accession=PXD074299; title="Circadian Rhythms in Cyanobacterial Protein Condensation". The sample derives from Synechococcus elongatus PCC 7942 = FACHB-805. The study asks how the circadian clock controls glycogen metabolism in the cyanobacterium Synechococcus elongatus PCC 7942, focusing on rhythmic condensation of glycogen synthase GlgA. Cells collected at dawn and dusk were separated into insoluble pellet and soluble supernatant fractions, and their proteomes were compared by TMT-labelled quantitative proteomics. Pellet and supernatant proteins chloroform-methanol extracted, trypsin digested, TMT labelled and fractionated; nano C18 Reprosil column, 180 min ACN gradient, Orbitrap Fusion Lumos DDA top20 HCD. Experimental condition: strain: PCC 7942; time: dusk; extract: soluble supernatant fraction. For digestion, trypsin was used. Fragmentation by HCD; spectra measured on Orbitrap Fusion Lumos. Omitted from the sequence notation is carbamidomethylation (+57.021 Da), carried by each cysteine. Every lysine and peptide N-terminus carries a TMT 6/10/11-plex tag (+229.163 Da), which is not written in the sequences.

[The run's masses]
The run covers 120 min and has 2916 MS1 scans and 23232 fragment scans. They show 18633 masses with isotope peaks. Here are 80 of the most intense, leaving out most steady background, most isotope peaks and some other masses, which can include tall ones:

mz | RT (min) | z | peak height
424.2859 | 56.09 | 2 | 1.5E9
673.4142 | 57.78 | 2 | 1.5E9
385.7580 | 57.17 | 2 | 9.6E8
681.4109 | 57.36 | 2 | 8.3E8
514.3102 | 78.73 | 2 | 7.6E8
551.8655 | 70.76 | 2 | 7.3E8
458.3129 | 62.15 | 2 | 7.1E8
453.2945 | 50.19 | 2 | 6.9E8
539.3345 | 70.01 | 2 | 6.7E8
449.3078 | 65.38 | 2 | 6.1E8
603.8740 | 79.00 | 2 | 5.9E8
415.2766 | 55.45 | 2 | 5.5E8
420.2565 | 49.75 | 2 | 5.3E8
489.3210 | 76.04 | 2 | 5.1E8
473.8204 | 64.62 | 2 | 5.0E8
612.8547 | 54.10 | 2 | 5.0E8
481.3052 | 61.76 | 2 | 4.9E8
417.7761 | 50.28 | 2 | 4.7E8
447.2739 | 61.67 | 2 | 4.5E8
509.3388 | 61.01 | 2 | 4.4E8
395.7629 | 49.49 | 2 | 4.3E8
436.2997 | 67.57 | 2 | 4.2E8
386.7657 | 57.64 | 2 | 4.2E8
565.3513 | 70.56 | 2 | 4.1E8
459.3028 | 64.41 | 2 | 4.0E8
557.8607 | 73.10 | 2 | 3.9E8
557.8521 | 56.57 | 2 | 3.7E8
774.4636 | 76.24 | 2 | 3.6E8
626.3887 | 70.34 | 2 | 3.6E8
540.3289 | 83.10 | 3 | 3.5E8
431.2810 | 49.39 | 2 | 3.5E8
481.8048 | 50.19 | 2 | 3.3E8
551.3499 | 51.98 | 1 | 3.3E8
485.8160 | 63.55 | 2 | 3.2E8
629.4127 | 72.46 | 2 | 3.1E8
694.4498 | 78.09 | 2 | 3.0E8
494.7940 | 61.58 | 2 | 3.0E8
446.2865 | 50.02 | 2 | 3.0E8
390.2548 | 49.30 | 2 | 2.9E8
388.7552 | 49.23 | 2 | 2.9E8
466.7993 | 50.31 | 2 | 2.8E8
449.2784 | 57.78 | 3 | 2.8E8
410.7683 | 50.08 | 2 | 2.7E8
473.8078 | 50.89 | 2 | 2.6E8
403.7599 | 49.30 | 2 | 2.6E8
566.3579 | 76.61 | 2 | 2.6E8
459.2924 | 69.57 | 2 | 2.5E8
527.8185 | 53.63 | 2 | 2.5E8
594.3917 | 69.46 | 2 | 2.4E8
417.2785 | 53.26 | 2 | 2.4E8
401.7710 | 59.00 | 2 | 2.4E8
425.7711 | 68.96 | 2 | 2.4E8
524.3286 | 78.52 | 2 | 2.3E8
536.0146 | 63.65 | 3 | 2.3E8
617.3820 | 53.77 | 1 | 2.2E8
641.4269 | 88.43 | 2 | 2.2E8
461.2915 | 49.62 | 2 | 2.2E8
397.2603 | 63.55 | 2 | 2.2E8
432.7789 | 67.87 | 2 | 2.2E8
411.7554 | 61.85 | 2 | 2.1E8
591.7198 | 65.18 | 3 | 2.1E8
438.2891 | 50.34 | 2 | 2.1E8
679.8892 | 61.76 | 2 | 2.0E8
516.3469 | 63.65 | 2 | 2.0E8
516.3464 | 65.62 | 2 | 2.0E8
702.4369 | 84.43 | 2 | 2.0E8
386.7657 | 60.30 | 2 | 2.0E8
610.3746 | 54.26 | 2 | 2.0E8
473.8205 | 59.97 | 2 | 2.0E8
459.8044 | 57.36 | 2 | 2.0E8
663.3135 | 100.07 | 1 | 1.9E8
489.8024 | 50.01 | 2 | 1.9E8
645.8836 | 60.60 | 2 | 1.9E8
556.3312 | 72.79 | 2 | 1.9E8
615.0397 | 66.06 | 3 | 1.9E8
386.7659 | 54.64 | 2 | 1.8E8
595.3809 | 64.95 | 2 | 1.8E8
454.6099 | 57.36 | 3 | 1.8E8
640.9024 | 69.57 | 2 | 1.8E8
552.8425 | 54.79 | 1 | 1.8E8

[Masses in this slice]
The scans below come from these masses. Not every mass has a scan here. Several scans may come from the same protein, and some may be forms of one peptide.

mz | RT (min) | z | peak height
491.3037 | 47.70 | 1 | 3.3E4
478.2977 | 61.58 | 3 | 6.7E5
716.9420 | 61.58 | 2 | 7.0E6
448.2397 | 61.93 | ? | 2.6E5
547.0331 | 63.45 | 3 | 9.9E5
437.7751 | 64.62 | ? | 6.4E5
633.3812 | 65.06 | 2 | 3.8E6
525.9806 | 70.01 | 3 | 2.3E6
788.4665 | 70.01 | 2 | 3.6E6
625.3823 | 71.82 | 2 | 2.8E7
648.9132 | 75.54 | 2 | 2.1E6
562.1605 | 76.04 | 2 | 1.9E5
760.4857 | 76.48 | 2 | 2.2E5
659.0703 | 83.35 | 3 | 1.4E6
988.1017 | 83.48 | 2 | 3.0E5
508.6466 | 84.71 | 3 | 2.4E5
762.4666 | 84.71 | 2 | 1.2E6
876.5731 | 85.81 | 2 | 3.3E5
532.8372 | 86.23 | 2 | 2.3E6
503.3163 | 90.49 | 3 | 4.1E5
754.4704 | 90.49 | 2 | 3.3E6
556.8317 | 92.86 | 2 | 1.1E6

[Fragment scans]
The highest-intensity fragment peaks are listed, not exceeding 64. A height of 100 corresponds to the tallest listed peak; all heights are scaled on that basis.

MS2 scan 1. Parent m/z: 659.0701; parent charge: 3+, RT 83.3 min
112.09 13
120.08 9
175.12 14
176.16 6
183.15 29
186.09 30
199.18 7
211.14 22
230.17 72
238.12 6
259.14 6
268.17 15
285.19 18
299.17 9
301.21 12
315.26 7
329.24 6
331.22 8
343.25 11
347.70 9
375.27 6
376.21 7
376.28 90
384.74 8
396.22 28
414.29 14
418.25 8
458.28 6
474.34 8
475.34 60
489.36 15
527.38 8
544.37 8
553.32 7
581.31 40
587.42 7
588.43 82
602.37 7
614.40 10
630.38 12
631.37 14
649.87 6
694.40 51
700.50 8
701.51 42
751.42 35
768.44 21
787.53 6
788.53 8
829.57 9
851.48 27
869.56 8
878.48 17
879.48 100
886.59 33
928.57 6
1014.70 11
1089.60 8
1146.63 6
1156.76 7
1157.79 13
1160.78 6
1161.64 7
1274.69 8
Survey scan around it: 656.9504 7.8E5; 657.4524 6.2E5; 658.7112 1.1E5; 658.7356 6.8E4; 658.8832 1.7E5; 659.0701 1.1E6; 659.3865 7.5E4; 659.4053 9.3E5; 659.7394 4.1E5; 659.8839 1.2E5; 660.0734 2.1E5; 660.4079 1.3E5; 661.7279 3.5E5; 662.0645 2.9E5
Top hit: TSYLGQPLGQILVK - 0.99
From: Uncharacterized protein (Synpcc7942_2605, Q31JY4)
Fragment ions: PL-CO internal at 183.15, GQ internal at 186.09, PL internal at 211.14, intact tag at 230.17, PLG internal at 268.17, LGQ internal at 299.17, b1 at 331.22, y1 at 376.28, LGQP internal at 396.22, b2 at 418.25, y2 at 475.34, a3 at 553.32, b3 at 581.31, y3 at 588.43, b4 at 694.40, y4 at 701.51, b5 at 751.42, y5 at 829.57, a6 at 851.48, y6-NH3 at 869.56, b6 at 879.48, y6 at 886.59, b8 at 1089.60, b9 at 1146.63, b10 at 1274.69

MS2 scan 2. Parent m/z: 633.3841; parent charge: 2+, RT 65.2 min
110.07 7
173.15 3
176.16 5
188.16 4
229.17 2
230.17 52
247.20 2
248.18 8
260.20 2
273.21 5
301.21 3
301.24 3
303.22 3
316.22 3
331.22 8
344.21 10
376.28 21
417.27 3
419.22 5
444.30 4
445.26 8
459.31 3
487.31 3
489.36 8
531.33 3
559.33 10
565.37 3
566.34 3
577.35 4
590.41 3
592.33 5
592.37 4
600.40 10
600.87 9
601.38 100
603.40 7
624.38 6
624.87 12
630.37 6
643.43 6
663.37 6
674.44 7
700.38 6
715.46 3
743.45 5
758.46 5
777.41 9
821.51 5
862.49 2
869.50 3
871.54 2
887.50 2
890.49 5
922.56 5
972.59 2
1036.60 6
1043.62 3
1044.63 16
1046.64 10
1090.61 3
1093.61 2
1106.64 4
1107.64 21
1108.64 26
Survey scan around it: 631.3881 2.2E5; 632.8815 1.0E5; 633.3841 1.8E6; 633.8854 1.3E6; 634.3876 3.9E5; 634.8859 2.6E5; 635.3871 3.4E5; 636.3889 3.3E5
Top hit: NTFANIK - 0.99
From: Chaperone protein dnaK3 (dnaK3, P50022) (or a close relative)
Fragment ions: intact tag at 230.17, a1 at 316.22, b1 at 344.21, y1 at 376.28, a2 at 417.27, b2 at 445.26, y2 at 489.36, b3 at 592.33, y3 at 603.40, prec-H2O^2+ at 624.38, prec-NH3^2+ at 624.87, b4 at 663.37, y4 at 674.44, b5 at 777.41, y5 at 821.51, a6 at 862.49, b6 at 890.49, y6 at 922.56

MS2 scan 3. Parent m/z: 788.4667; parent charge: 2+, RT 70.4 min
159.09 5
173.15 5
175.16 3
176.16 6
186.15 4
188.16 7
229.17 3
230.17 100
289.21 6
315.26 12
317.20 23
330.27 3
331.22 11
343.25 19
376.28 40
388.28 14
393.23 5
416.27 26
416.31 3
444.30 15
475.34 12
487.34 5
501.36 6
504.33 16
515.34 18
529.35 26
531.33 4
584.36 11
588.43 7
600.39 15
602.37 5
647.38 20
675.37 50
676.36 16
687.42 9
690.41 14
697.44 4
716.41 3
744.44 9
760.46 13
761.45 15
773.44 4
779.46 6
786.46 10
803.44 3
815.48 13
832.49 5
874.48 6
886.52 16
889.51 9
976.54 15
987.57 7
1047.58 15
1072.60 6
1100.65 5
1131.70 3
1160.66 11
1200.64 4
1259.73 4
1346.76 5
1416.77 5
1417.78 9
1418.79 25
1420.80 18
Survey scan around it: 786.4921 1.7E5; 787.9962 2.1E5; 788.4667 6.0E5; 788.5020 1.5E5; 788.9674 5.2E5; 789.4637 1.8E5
Top hit: SVLASGAAWQK - 0.99
From: Anthranilate phosphoribosyltransferase (trpD, Q31LB6)
Fragment ions: imm W at 159.09, intact tag at 230.17, a1 at 289.21, b1 at 317.20, y1 at 376.28, a2 at 388.28, b2 at 416.27, a3 at 501.36, y2 at 504.33, b3 at 529.35, b4 at 600.39, b5 at 687.42, y3 at 690.41, b6 at 744.44, y4 at 761.45, prec-H2O^2+ at 779.46, b7 at 815.48, y5 at 832.49, b8 at 886.52, y6 at 889.51, y7 at 976.54, y8 at 1047.58, b9 at 1072.60, y9 at 1160.66, y10 at 1259.73

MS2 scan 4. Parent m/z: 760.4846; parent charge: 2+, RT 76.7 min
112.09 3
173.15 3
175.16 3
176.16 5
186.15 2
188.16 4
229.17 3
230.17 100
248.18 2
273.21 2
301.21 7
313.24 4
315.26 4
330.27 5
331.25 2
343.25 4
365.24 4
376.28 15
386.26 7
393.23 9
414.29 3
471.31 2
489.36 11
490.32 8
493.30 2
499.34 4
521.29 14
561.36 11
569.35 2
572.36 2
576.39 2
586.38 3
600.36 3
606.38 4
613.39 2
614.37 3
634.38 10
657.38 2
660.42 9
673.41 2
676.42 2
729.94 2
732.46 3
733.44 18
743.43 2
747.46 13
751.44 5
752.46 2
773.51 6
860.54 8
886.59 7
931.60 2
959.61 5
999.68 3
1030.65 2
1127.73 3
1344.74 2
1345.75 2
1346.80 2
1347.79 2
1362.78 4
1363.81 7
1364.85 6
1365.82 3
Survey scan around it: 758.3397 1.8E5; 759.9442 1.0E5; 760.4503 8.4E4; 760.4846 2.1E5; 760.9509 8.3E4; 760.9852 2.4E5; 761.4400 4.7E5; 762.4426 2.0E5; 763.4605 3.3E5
Top hit: YQILIVANK - 0.99
From: DEAD/DEAH box helicase-like (Synpcc7942_1065, Q31PC4)
Fragment ions: intact tag at 230.17, a1 at 365.24, y1 at 376.28, b1 at 393.23, y2 at 490.32, a2 at 493.30, b2 at 521.29, y3 at 561.36, a3 at 606.38, b3 at 634.38, y4 at 660.42, b4 at 747.46, y5 at 773.51, b5 at 860.54, y6 at 886.59, b6 at 959.61, y7 at 999.68, b7 at 1030.65, y8 at 1127.73

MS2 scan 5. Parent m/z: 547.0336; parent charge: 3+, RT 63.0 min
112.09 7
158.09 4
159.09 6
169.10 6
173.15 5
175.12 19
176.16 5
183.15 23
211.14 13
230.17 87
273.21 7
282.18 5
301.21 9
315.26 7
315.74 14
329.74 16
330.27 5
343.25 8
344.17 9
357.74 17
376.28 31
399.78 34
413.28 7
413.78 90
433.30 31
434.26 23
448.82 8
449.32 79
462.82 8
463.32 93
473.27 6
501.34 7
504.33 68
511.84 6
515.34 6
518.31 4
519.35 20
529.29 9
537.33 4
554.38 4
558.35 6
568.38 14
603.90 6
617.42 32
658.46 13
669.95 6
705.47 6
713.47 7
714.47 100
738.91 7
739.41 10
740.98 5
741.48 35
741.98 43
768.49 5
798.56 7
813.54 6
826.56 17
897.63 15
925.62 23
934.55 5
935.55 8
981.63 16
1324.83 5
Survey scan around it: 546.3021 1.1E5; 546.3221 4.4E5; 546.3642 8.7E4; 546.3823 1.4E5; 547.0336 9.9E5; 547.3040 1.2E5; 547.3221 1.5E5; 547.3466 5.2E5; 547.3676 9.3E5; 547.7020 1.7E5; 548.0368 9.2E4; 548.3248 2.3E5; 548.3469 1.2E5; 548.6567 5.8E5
Top hit: AKPAVPLAGK - 0.99
From: Glucose-1-phosphate adenylyltransferase (glgC, Q31QN4)
Fragment ions: PA internal at 169.10, PL-CO internal at 183.15, PL internal at 211.14, intact tag at 230.17, a1 at 273.21, PLA internal at 282.18, b1 at 301.21, b2^2+ at 329.74, y5^2+ at 357.74, y1 at 376.28, b4^2+ at 413.78, y2 at 433.30, b5^2+ at 463.32, y3 at 504.33, b6^2+ at 511.84, b7^2+ at 568.38, b8^2+ at 603.90, y4 at 617.42, b2 at 658.46, y9^2+ at 669.95, y5 at 714.47, a4 at 798.56, y6 at 813.54, b4 at 826.56, a5 at 897.63, b5 at 925.62, y8 at 981.63

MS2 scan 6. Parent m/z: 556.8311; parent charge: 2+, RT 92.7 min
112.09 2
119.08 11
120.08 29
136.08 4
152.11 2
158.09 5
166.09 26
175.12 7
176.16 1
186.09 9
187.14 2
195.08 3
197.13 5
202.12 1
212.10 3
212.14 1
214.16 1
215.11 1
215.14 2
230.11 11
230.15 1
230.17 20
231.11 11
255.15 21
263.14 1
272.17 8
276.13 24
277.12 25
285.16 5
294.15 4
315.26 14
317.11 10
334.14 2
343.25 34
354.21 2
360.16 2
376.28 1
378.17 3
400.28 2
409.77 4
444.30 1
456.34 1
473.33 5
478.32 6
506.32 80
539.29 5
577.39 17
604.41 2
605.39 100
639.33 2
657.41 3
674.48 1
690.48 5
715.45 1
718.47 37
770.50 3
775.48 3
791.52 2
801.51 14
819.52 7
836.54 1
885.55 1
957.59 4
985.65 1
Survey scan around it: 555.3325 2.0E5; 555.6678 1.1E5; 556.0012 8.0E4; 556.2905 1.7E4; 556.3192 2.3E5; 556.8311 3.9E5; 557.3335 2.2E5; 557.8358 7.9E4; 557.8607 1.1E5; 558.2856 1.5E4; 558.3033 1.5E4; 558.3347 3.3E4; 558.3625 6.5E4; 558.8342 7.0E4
Top hit: IYVLTQF - 0.99
From: Glucose-1-phosphate adenylyltransferase (glgC, Q31QN4)
Fragment ions: imm F at 120.08, imm Y at 136.08, y1 at 166.09, LT-CO internal at 187.14, LT-H2O internal at 197.13, TQ-CO internal at 202.12, TQ-H2O internal at 212.10, LT internal at 215.14, TQ internal at 230.11, intact tag at 230.17, YV internal at 263.14, y2-H2O at 276.13, y2-NH3 at 277.12, y2 at 294.15, a1 at 315.26, b1 at 343.25, y3-NH3 at 378.17, a2 at 478.32, b2 at 506.32, a3 at 577.39, b3 at 605.39, a4 at 690.48, b4 at 718.47, a5 at 791.52, b5-H2O at 801.51, b5 at 819.52

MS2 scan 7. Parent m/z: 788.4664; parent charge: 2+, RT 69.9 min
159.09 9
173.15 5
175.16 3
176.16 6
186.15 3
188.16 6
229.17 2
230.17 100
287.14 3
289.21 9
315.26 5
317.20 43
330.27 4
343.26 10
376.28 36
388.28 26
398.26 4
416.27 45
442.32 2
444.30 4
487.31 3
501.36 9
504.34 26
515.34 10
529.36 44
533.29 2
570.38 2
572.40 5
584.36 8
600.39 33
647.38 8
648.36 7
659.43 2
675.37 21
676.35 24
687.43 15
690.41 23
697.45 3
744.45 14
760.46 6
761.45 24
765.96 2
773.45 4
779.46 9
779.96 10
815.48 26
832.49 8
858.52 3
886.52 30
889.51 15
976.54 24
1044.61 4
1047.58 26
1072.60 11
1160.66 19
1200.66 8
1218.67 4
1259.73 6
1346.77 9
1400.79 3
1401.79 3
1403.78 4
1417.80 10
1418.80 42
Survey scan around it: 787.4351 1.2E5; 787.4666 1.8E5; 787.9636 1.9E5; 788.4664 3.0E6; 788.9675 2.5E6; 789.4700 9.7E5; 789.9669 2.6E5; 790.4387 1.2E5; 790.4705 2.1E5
Same precursor as scan 3 and at about the same time. Recurring here: that scan's y3, y4, y5, y6, y7, y8, y9 and y10.
Top hit: SVLASGAAWQK - 0.99
From: Anthranilate phosphoribosyltransferase (trpD, Q31LB6)
Fragment ions: imm W at 159.09, intact tag at 230.17, ASGA internal at 287.14, a1 at 289.21, b1 at 317.20, y1 at 376.28, a2 at 388.28, b2-H2O at 398.26, b2 at 416.27, y2-NH3 at 487.31, a3 at 501.36, y2 at 504.34, b3 at 529.36, a4 at 572.40, b4 at 600.39, a5 at 659.43, b5 at 687.43, y3 at 690.41, b6 at 744.45, y4 at 761.45, prec-H2O^2+ at 779.46, prec-NH3^2+ at 779.96, b7 at 815.48, y5 at 832.49, a8 at 858.52, b8 at 886.52, y6 at 889.51, y7 at 976.54, a9 at 1044.61, y8 at 1047.58, b9 at 1072.60, y9 at 1160.66, b10 at 1200.66, y10 at 1259.73

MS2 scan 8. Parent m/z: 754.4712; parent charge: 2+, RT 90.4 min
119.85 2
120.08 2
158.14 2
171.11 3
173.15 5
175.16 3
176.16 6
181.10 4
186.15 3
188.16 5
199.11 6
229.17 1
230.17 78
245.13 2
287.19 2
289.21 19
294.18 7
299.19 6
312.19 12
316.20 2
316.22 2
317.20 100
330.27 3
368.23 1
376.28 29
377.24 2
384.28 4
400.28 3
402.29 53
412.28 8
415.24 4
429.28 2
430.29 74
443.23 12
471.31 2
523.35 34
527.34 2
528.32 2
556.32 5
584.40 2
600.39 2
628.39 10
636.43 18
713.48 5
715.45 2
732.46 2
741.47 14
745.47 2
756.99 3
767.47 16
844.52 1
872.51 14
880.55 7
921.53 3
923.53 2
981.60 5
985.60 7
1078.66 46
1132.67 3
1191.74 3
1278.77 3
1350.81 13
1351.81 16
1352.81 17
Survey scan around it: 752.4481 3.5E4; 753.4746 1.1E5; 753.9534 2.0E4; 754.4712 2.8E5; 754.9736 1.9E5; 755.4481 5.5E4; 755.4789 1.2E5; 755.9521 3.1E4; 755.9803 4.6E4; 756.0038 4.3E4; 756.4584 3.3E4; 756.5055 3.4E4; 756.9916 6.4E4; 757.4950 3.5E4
Top hit: SIPTLMIFK - 0.99
From: Thioredoxin 1 (trxA, P12243)
Fragment ions: imm F at 120.08, PT-CO internal at 171.11, PT-H2O internal at 181.10, PT internal at 199.11, intact tag at 230.17, LM internal at 245.13, a1 at 289.21, IPT-H2O internal at 294.18, IPT internal at 312.19, b1 at 317.20, y1 at 376.28, a2 at 402.29, b2-H2O at 412.28, b2 at 430.29, PTLM internal at 443.23, y2 at 523.35, b3 at 527.34, PTLMI internal at 556.32, a4 at 600.39, b4 at 628.39, y3 at 636.43, a5 at 713.48, b5 at 741.47, prec-H2O^2+ at 745.47, y4 at 767.47, a6 at 844.52, b6 at 872.51, y5 at 880.55, y6 at 981.60, b7 at 985.60, y7 at 1078.66, b8 at 1132.67, y8 at 1191.74

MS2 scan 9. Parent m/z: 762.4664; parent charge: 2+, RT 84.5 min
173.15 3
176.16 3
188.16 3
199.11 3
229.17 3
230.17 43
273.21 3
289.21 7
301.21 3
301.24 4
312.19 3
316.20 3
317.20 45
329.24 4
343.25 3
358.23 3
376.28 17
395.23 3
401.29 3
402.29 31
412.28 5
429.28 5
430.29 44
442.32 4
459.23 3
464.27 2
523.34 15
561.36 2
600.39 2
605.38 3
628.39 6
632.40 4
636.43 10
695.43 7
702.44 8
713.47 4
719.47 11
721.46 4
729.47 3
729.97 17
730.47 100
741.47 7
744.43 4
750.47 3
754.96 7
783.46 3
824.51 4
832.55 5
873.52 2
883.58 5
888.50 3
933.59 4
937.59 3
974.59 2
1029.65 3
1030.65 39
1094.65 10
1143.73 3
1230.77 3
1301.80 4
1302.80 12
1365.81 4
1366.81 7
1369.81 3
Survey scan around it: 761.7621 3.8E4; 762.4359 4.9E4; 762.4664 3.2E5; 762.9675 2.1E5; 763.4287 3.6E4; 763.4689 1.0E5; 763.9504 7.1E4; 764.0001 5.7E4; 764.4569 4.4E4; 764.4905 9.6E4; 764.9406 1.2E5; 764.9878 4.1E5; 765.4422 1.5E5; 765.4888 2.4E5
Relative to scan 8, the neutral mass is about 15.99 Da heavier. Recurring here: scan 8's b1, b2, b4, b5, y1, y2 and y3. Moved by the same mass: scan 8's b6 to 888.50, y4 to 783.46, y7 to 1094.65.
Top hit: SIPTLM(ox)IFK - 0.99
From: Thioredoxin 1 (trxA, P12243)
Fragment ions: intact tag at 230.17, a1 at 289.21, IPT internal at 312.19, b1 at 317.20, y1 at 376.28, a2 at 402.29, b2-H2O at 412.28, b2 at 430.29, PTLM(ox) internal at 459.23, y2 at 523.34, a4 at 600.39, b4 at 628.39, y3 at 636.43, a5 at 713.47, y4-CH4SO at 719.47, prec-CH4SO^2+ at 730.47, b5 at 741.47, y4 at 783.46, b6-CH4SO at 824.51, y5-CH4SO at 832.55, b6 at 888.50, y6-CH4SO at 933.59, b7-CH4SO at 937.59, y7-CH4SO at 1030.65, y7 at 1094.65, y8-CH4SO at 1143.73

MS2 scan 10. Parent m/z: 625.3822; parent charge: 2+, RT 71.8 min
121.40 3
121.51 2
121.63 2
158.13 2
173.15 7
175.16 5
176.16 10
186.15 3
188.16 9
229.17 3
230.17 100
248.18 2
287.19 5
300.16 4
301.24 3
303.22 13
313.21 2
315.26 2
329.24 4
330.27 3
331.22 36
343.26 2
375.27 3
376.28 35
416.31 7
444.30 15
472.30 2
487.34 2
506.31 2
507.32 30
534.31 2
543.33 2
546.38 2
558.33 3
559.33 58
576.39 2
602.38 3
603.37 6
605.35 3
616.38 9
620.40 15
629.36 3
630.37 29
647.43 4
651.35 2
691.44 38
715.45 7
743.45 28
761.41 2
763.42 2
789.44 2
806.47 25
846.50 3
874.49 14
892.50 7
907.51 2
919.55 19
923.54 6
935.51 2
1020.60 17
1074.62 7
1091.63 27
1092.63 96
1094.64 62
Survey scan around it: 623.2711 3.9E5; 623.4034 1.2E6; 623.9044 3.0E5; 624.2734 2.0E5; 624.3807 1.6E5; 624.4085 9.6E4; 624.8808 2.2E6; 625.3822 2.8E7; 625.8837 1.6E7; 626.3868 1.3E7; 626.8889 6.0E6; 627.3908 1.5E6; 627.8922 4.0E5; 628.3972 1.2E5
Top hit: TIDALMK - 0.99
From: Small ribosomal subunit protein uS10 (rpsJ, Q31PV6)
Fragment ions: intact tag at 230.17, IDA internal at 300.16, a1 at 303.22, b1 at 331.22, y1 at 376.28, a2 at 416.31, b2 at 444.30, y2 at 507.32, b3 at 559.33, a4 at 602.38, y3-NH3 at 603.37, prec-H2O^2+ at 616.38, y3 at 620.40, b4 at 630.37, y4 at 691.44, a5 at 715.45, b5 at 743.45, y5-NH3 at 789.44, y5 at 806.47, a6 at 846.50, b6 at 874.49, y6 at 919.55

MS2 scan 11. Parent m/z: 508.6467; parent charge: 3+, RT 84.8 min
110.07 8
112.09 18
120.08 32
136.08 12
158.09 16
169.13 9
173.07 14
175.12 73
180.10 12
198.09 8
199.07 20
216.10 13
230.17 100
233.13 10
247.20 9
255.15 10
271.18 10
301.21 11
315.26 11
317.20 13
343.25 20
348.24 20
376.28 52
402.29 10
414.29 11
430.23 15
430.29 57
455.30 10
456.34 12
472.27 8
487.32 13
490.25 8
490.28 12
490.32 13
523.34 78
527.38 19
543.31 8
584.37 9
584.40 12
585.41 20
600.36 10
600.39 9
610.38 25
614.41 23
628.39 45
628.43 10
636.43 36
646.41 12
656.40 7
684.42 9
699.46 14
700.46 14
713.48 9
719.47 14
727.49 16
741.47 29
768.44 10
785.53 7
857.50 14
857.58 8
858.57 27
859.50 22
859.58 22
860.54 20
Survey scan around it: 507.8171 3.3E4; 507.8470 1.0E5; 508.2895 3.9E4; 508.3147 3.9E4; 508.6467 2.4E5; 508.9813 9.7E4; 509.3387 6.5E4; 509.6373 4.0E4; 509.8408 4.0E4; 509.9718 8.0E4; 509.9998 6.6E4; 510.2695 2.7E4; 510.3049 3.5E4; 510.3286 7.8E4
Same neutral mass as scan 9, in a different charge state and at about the same time. Shared peaks include that scan's b1, b2, b4, b5, y1, y2 and y3.
Top hit: SIPTLM(ox)IFK - 0.99
From: Thioredoxin 1 (trxA, P12243)
Fragment ions: imm F at 120.08, intact tag at 230.17, b1 at 317.20, y1 at 376.28, a2 at 402.29, b2 at 430.29, prec-CH4SO^3+ at 487.32, y2 at 523.34, a4 at 600.39, b4-H2O at 610.38, b4 at 628.39, y3 at 636.43, a5 at 713.48, y4-CH4SO at 719.47, b5 at 741.47

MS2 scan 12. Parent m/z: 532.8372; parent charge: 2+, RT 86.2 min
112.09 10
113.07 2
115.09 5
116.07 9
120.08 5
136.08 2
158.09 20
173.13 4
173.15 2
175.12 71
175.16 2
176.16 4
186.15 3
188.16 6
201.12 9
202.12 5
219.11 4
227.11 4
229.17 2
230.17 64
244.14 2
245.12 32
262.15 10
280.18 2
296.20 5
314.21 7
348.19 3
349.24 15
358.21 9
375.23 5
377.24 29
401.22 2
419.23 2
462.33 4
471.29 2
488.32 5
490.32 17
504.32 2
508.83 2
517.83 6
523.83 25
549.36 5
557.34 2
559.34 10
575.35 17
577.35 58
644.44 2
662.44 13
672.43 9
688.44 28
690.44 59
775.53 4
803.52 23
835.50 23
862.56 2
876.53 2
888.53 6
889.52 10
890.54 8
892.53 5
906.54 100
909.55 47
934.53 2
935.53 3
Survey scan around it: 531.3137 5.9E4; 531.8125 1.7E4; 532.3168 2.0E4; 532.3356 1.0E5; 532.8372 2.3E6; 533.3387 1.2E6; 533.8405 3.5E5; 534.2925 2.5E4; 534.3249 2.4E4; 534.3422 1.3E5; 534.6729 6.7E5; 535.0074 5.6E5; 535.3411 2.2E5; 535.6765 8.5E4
Top hit: FLSLLSR - 0.99
From: Translocation and assembly module TamB C-terminal domain-containing protein (Synpcc7942_1788, Q31MA1)
Fragment ions: imm R-NH3 at 112.09, imm F at 120.08, y1-NH3 at 158.09, LS-CO internal at 173.13, y1 at 175.12, LS internal at 201.12, intact tag at 230.17, y2-H2O at 244.14, y2-NH3 at 245.12, y2 at 262.15, LSL-H2O internal at 296.20, LSL internal at 314.21, a1 at 349.24, y3-NH3 at 358.21, y3 at 375.23, b1 at 377.24, a2 at 462.33, y4-NH3 at 471.29, y4 at 488.32, b2 at 490.32, prec-H2O^2+ at 523.83, a3 at 549.36, y5-H2O at 557.34, b3-H2O at 559.34, y5 at 575.35, b3 at 577.35, a4 at 662.44, b4-H2O at 672.43, y6 at 688.44, b4 at 690.44, a5 at 775.53, b5 at 803.52

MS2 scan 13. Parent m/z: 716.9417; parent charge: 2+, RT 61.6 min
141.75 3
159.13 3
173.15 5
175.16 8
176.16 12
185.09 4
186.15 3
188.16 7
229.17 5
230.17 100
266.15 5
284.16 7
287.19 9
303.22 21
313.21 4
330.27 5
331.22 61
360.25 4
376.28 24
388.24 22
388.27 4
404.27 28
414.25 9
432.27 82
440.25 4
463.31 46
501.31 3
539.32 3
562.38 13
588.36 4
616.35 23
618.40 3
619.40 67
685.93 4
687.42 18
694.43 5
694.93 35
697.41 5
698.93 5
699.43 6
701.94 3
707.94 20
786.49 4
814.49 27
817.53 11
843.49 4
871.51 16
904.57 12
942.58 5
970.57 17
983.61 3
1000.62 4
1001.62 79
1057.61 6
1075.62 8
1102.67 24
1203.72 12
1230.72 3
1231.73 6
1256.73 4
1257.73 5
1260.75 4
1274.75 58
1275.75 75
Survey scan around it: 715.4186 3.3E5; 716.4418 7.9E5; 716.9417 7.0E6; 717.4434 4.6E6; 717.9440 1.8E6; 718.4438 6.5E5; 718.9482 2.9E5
Top hit: TTPSVVGVSK - 0.99
From: Chaperone protein dnaK3 (dnaK3, P50022) (or a close relative)
Fragment ions: PS internal at 185.09, intact tag at 230.17, PSV-H2O internal at 266.15, PSV internal at 284.16, a1 at 303.22, b1 at 331.22, y1 at 376.28, a2 at 404.27, b2-H2O at 414.25, b2 at 432.27, PSVVG internal at 440.25, y2 at 463.31, y8^2+ at 501.31, PSVVGV internal at 539.32, y3 at 562.38, a4 at 588.36, b4 at 616.35, y4 at 619.40, b5-H2O at 697.41, prec-H2O^2+ at 707.94, a6 at 786.49, b6 at 814.49, y6 at 817.53, b7 at 871.51, y7 at 904.57, a8 at 942.58, b8 at 970.57, y8-H2O at 983.61, y8 at 1001.62, b9 at 1057.61, y9 at 1102.67

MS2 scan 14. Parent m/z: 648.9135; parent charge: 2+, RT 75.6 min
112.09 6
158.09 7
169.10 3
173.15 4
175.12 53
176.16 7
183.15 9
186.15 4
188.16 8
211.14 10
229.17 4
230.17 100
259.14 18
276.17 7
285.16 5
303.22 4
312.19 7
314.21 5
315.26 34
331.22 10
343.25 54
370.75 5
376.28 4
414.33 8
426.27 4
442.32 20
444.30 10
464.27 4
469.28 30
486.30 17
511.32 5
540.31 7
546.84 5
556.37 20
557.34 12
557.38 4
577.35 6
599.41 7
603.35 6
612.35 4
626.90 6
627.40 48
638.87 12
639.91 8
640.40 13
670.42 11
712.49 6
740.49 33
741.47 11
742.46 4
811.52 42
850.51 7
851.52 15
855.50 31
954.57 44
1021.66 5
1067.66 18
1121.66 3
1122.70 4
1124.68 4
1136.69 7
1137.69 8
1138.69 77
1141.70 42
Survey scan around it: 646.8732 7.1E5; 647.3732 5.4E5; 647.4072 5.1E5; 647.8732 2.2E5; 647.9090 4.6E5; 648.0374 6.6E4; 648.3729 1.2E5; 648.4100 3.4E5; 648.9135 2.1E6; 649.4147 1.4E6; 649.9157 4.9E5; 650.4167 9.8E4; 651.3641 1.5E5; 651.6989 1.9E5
Top hit: LVNAIAPLTR - 0.99
From: D-alanyl-D-alanine carboxypeptidase/D-alanyl-D-alanine-endopeptidase (Synpcc7942_1934, Q31LV5)
Fragment ions: imm R-NH3 at 112.09, y1-NH3 at 158.09, AP internal at 169.10, y1 at 175.12, PL-CO internal at 183.15, PL internal at 211.14, intact tag at 230.17, y2-NH3 at 259.14, y2 at 276.17, VNA internal at 285.16, PLT internal at 312.19, a1 at 315.26, b1 at 343.25, a2 at 414.33, b2 at 442.32, y4-NH3 at 469.28, y4 at 486.30, y5-NH3 at 540.31, b3 at 556.37, y5 at 557.34, b3 isotope at 557.38, a4 at 599.41, b4 at 627.40, prec-H2O^2+ at 639.91, prec-NH3^2+ at 640.40, y6 at 670.42, a5 at 712.49, b5 at 740.49, y7 at 741.47, y7 isotope at 742.46, b6 at 811.52, y8 at 855.50, y9 at 954.57, b8 at 1021.66, b9 at 1122.70

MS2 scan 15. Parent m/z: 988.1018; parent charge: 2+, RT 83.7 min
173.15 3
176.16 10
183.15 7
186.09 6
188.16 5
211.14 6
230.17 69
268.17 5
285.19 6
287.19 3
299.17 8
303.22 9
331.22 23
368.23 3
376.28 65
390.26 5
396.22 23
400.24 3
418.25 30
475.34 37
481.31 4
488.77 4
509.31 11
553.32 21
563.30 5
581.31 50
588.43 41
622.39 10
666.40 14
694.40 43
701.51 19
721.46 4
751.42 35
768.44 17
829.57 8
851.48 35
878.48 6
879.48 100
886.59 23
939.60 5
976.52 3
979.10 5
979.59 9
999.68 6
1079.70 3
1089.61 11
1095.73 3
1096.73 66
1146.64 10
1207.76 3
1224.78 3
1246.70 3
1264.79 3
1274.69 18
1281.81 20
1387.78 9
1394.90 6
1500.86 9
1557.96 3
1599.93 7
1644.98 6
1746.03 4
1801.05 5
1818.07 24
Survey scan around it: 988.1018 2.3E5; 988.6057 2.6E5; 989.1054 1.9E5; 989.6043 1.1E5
The same neutral mass as scan 1, at another charge and at about the same time. Recurring here: scan 1's b9, b10, y1, y2, y3, y4, y5 and y6.
Top hit: TSYLGQPLGQILVK - 0.99
From: Uncharacterized protein (Synpcc7942_2605, Q31JY4)
Fragment ions: PL-CO internal at 183.15, GQ internal at 186.09, PL internal at 211.14, intact tag at 230.17, PLG internal at 268.17, LGQ internal at 299.17, a1 at 303.22, b1 at 331.22, y1 at 376.28, a2 at 390.26, LGQP internal at 396.22, b2-H2O at 400.24, b2 at 418.25, y2 at 475.34, PLGQI internal at 509.31, a3 at 553.32, b3-H2O at 563.30, b3 at 581.31, y3 at 588.43, PLGQIL internal at 622.39, a4 at 666.40, b4 at 694.40, y4 at 701.51, b5 at 751.42, y5 at 829.57, a6 at 851.48, b6 at 879.48, y6 at 886.59, b7 at 976.52, prec-H2O^2+ at 979.10, prec-NH3^2+ at 979.59, y7 at 999.68, y8-NH3 at 1079.70, b8 at 1089.61, y8 at 1096.73, b9 at 1146.64, y9-NH3 at 1207.76, y9 at 1224.78, a10 at 1246.70, y10-NH3 at 1264.79, b10 at 1274.69, y10 at 1281.81, b11 at 1387.78, y11 at 1394.90, b12 at 1500.86, y12 at 1557.96, b13 at 1599.93, y13 at 1644.98

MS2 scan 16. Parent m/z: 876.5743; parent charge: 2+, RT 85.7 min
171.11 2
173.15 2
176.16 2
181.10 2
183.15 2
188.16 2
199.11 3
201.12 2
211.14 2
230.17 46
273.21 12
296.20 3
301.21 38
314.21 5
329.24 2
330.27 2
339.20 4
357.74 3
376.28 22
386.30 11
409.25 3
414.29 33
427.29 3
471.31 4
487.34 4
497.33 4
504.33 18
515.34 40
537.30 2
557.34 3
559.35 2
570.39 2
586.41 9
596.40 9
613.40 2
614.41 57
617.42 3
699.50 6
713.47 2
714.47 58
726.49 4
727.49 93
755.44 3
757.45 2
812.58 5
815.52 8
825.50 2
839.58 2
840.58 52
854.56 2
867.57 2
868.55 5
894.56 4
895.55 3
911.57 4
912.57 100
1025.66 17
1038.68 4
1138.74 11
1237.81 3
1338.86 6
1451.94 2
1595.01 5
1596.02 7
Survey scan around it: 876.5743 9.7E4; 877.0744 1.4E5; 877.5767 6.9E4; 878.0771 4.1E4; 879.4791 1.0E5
Top hit: AITVLIPTPLQK - 0.99
From: Uncharacterized protein (Synpcc7942_1781, Q31MA8)
Fragment ions: PT-CO internal at 171.11, PT-H2O internal at 181.10, IP-CO internal at 183.15, PT internal at 199.11, TV internal at 201.12, IP internal at 211.14, intact tag at 230.17, a1 at 273.21, ITV-H2O internal at 296.20, b1 at 301.21, ITV internal at 314.21, PLQ internal at 339.20, y1 at 376.28, a2 at 386.30, IPTP internal at 409.25, b2 at 414.29, ITVL internal at 427.29, a3 at 487.34, b3-H2O at 497.33, y2 at 504.33, b3 at 515.34, PTPLQ internal at 537.30, a4 at 586.41, b4-H2O at 596.40, b4 at 614.41, y3 at 617.42, a5 at 699.50, y4 at 714.47, b5 at 727.49, a6 at 812.58, y5 at 815.52, b6 at 840.58, prec-H2O^2+ at 867.57, y6-H2O at 894.56, y6-H2O isotope at 895.55, y6 at 912.57, y7 at 1025.66, b8 at 1038.68, y8 at 1138.74, y9 at 1237.81, y10 at 1338.86, y11 at 1451.94

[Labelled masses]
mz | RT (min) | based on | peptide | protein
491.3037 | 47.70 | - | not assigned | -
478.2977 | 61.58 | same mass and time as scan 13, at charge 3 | TTPSVVGVSK | dnaK3 (or a close relative)
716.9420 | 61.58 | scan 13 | TTPSVVGVSK | dnaK3 (or a close relative)
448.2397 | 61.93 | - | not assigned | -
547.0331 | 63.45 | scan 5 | AKPAVPLAGK | glgC
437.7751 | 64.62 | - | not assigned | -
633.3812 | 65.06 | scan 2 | NTFANIK | dnaK3 (or a close relative)
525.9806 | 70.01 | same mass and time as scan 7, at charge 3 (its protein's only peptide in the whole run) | SVLASGAAWQK | trpD (rests on one peptide)
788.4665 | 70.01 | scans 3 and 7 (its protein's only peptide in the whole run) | SVLASGAAWQK | trpD (rests on one peptide)
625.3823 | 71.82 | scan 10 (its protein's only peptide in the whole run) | TIDALMK | rpsJ (rests on one peptide)
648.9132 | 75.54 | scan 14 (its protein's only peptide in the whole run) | LVNAIAPLTR | D-alanyl-D-alanine carboxypeptidase/D-alanyl-D-alanine-endopeptidase (Q31LV5) (rests on one peptide)
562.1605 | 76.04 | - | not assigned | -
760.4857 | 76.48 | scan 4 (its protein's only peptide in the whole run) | YQILIVANK | DEAD/DEAH box helicase-like (Q31PC4) (rests on one peptide)
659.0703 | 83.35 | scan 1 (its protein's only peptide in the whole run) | TSYLGQPLGQILVK | Uncharacterized protein (Q31JY4) (rests on one peptide)
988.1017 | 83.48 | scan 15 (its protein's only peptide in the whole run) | TSYLGQPLGQILVK | Uncharacterized protein (Q31JY4) (rests on one peptide)
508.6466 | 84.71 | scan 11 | SIPTLM(ox)IFK | trxA
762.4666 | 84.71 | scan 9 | SIPTLM(ox)IFK | trxA
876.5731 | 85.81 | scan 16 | AITVLIPTPLQK | Uncharacterized protein (Q31MA8)
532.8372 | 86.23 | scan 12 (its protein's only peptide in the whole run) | FLSLLSR | Translocation and assembly module TamB C-terminal domain-containing protein (Q31MA1) (rests on one peptide)
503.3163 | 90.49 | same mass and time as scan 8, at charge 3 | SIPTLMIFK | trxA
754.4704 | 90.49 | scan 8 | SIPTLMIFK | trxA
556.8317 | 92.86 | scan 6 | IYVLTQF | glgC

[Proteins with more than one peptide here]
- Scans 2 and 13: 2 peptides of Chaperone protein dnaK3 (dnaK3, P50022). These scans cover residues 35-44 and 64-70 of its 749 residues. Each could also come from a close relative.
- Scans 5 and 6: 2 peptides of Glucose-1-phosphate adenylyltransferase (glgC, Q31QN4). These scans cover residues 25-34 and 53-59 of its 430 residues.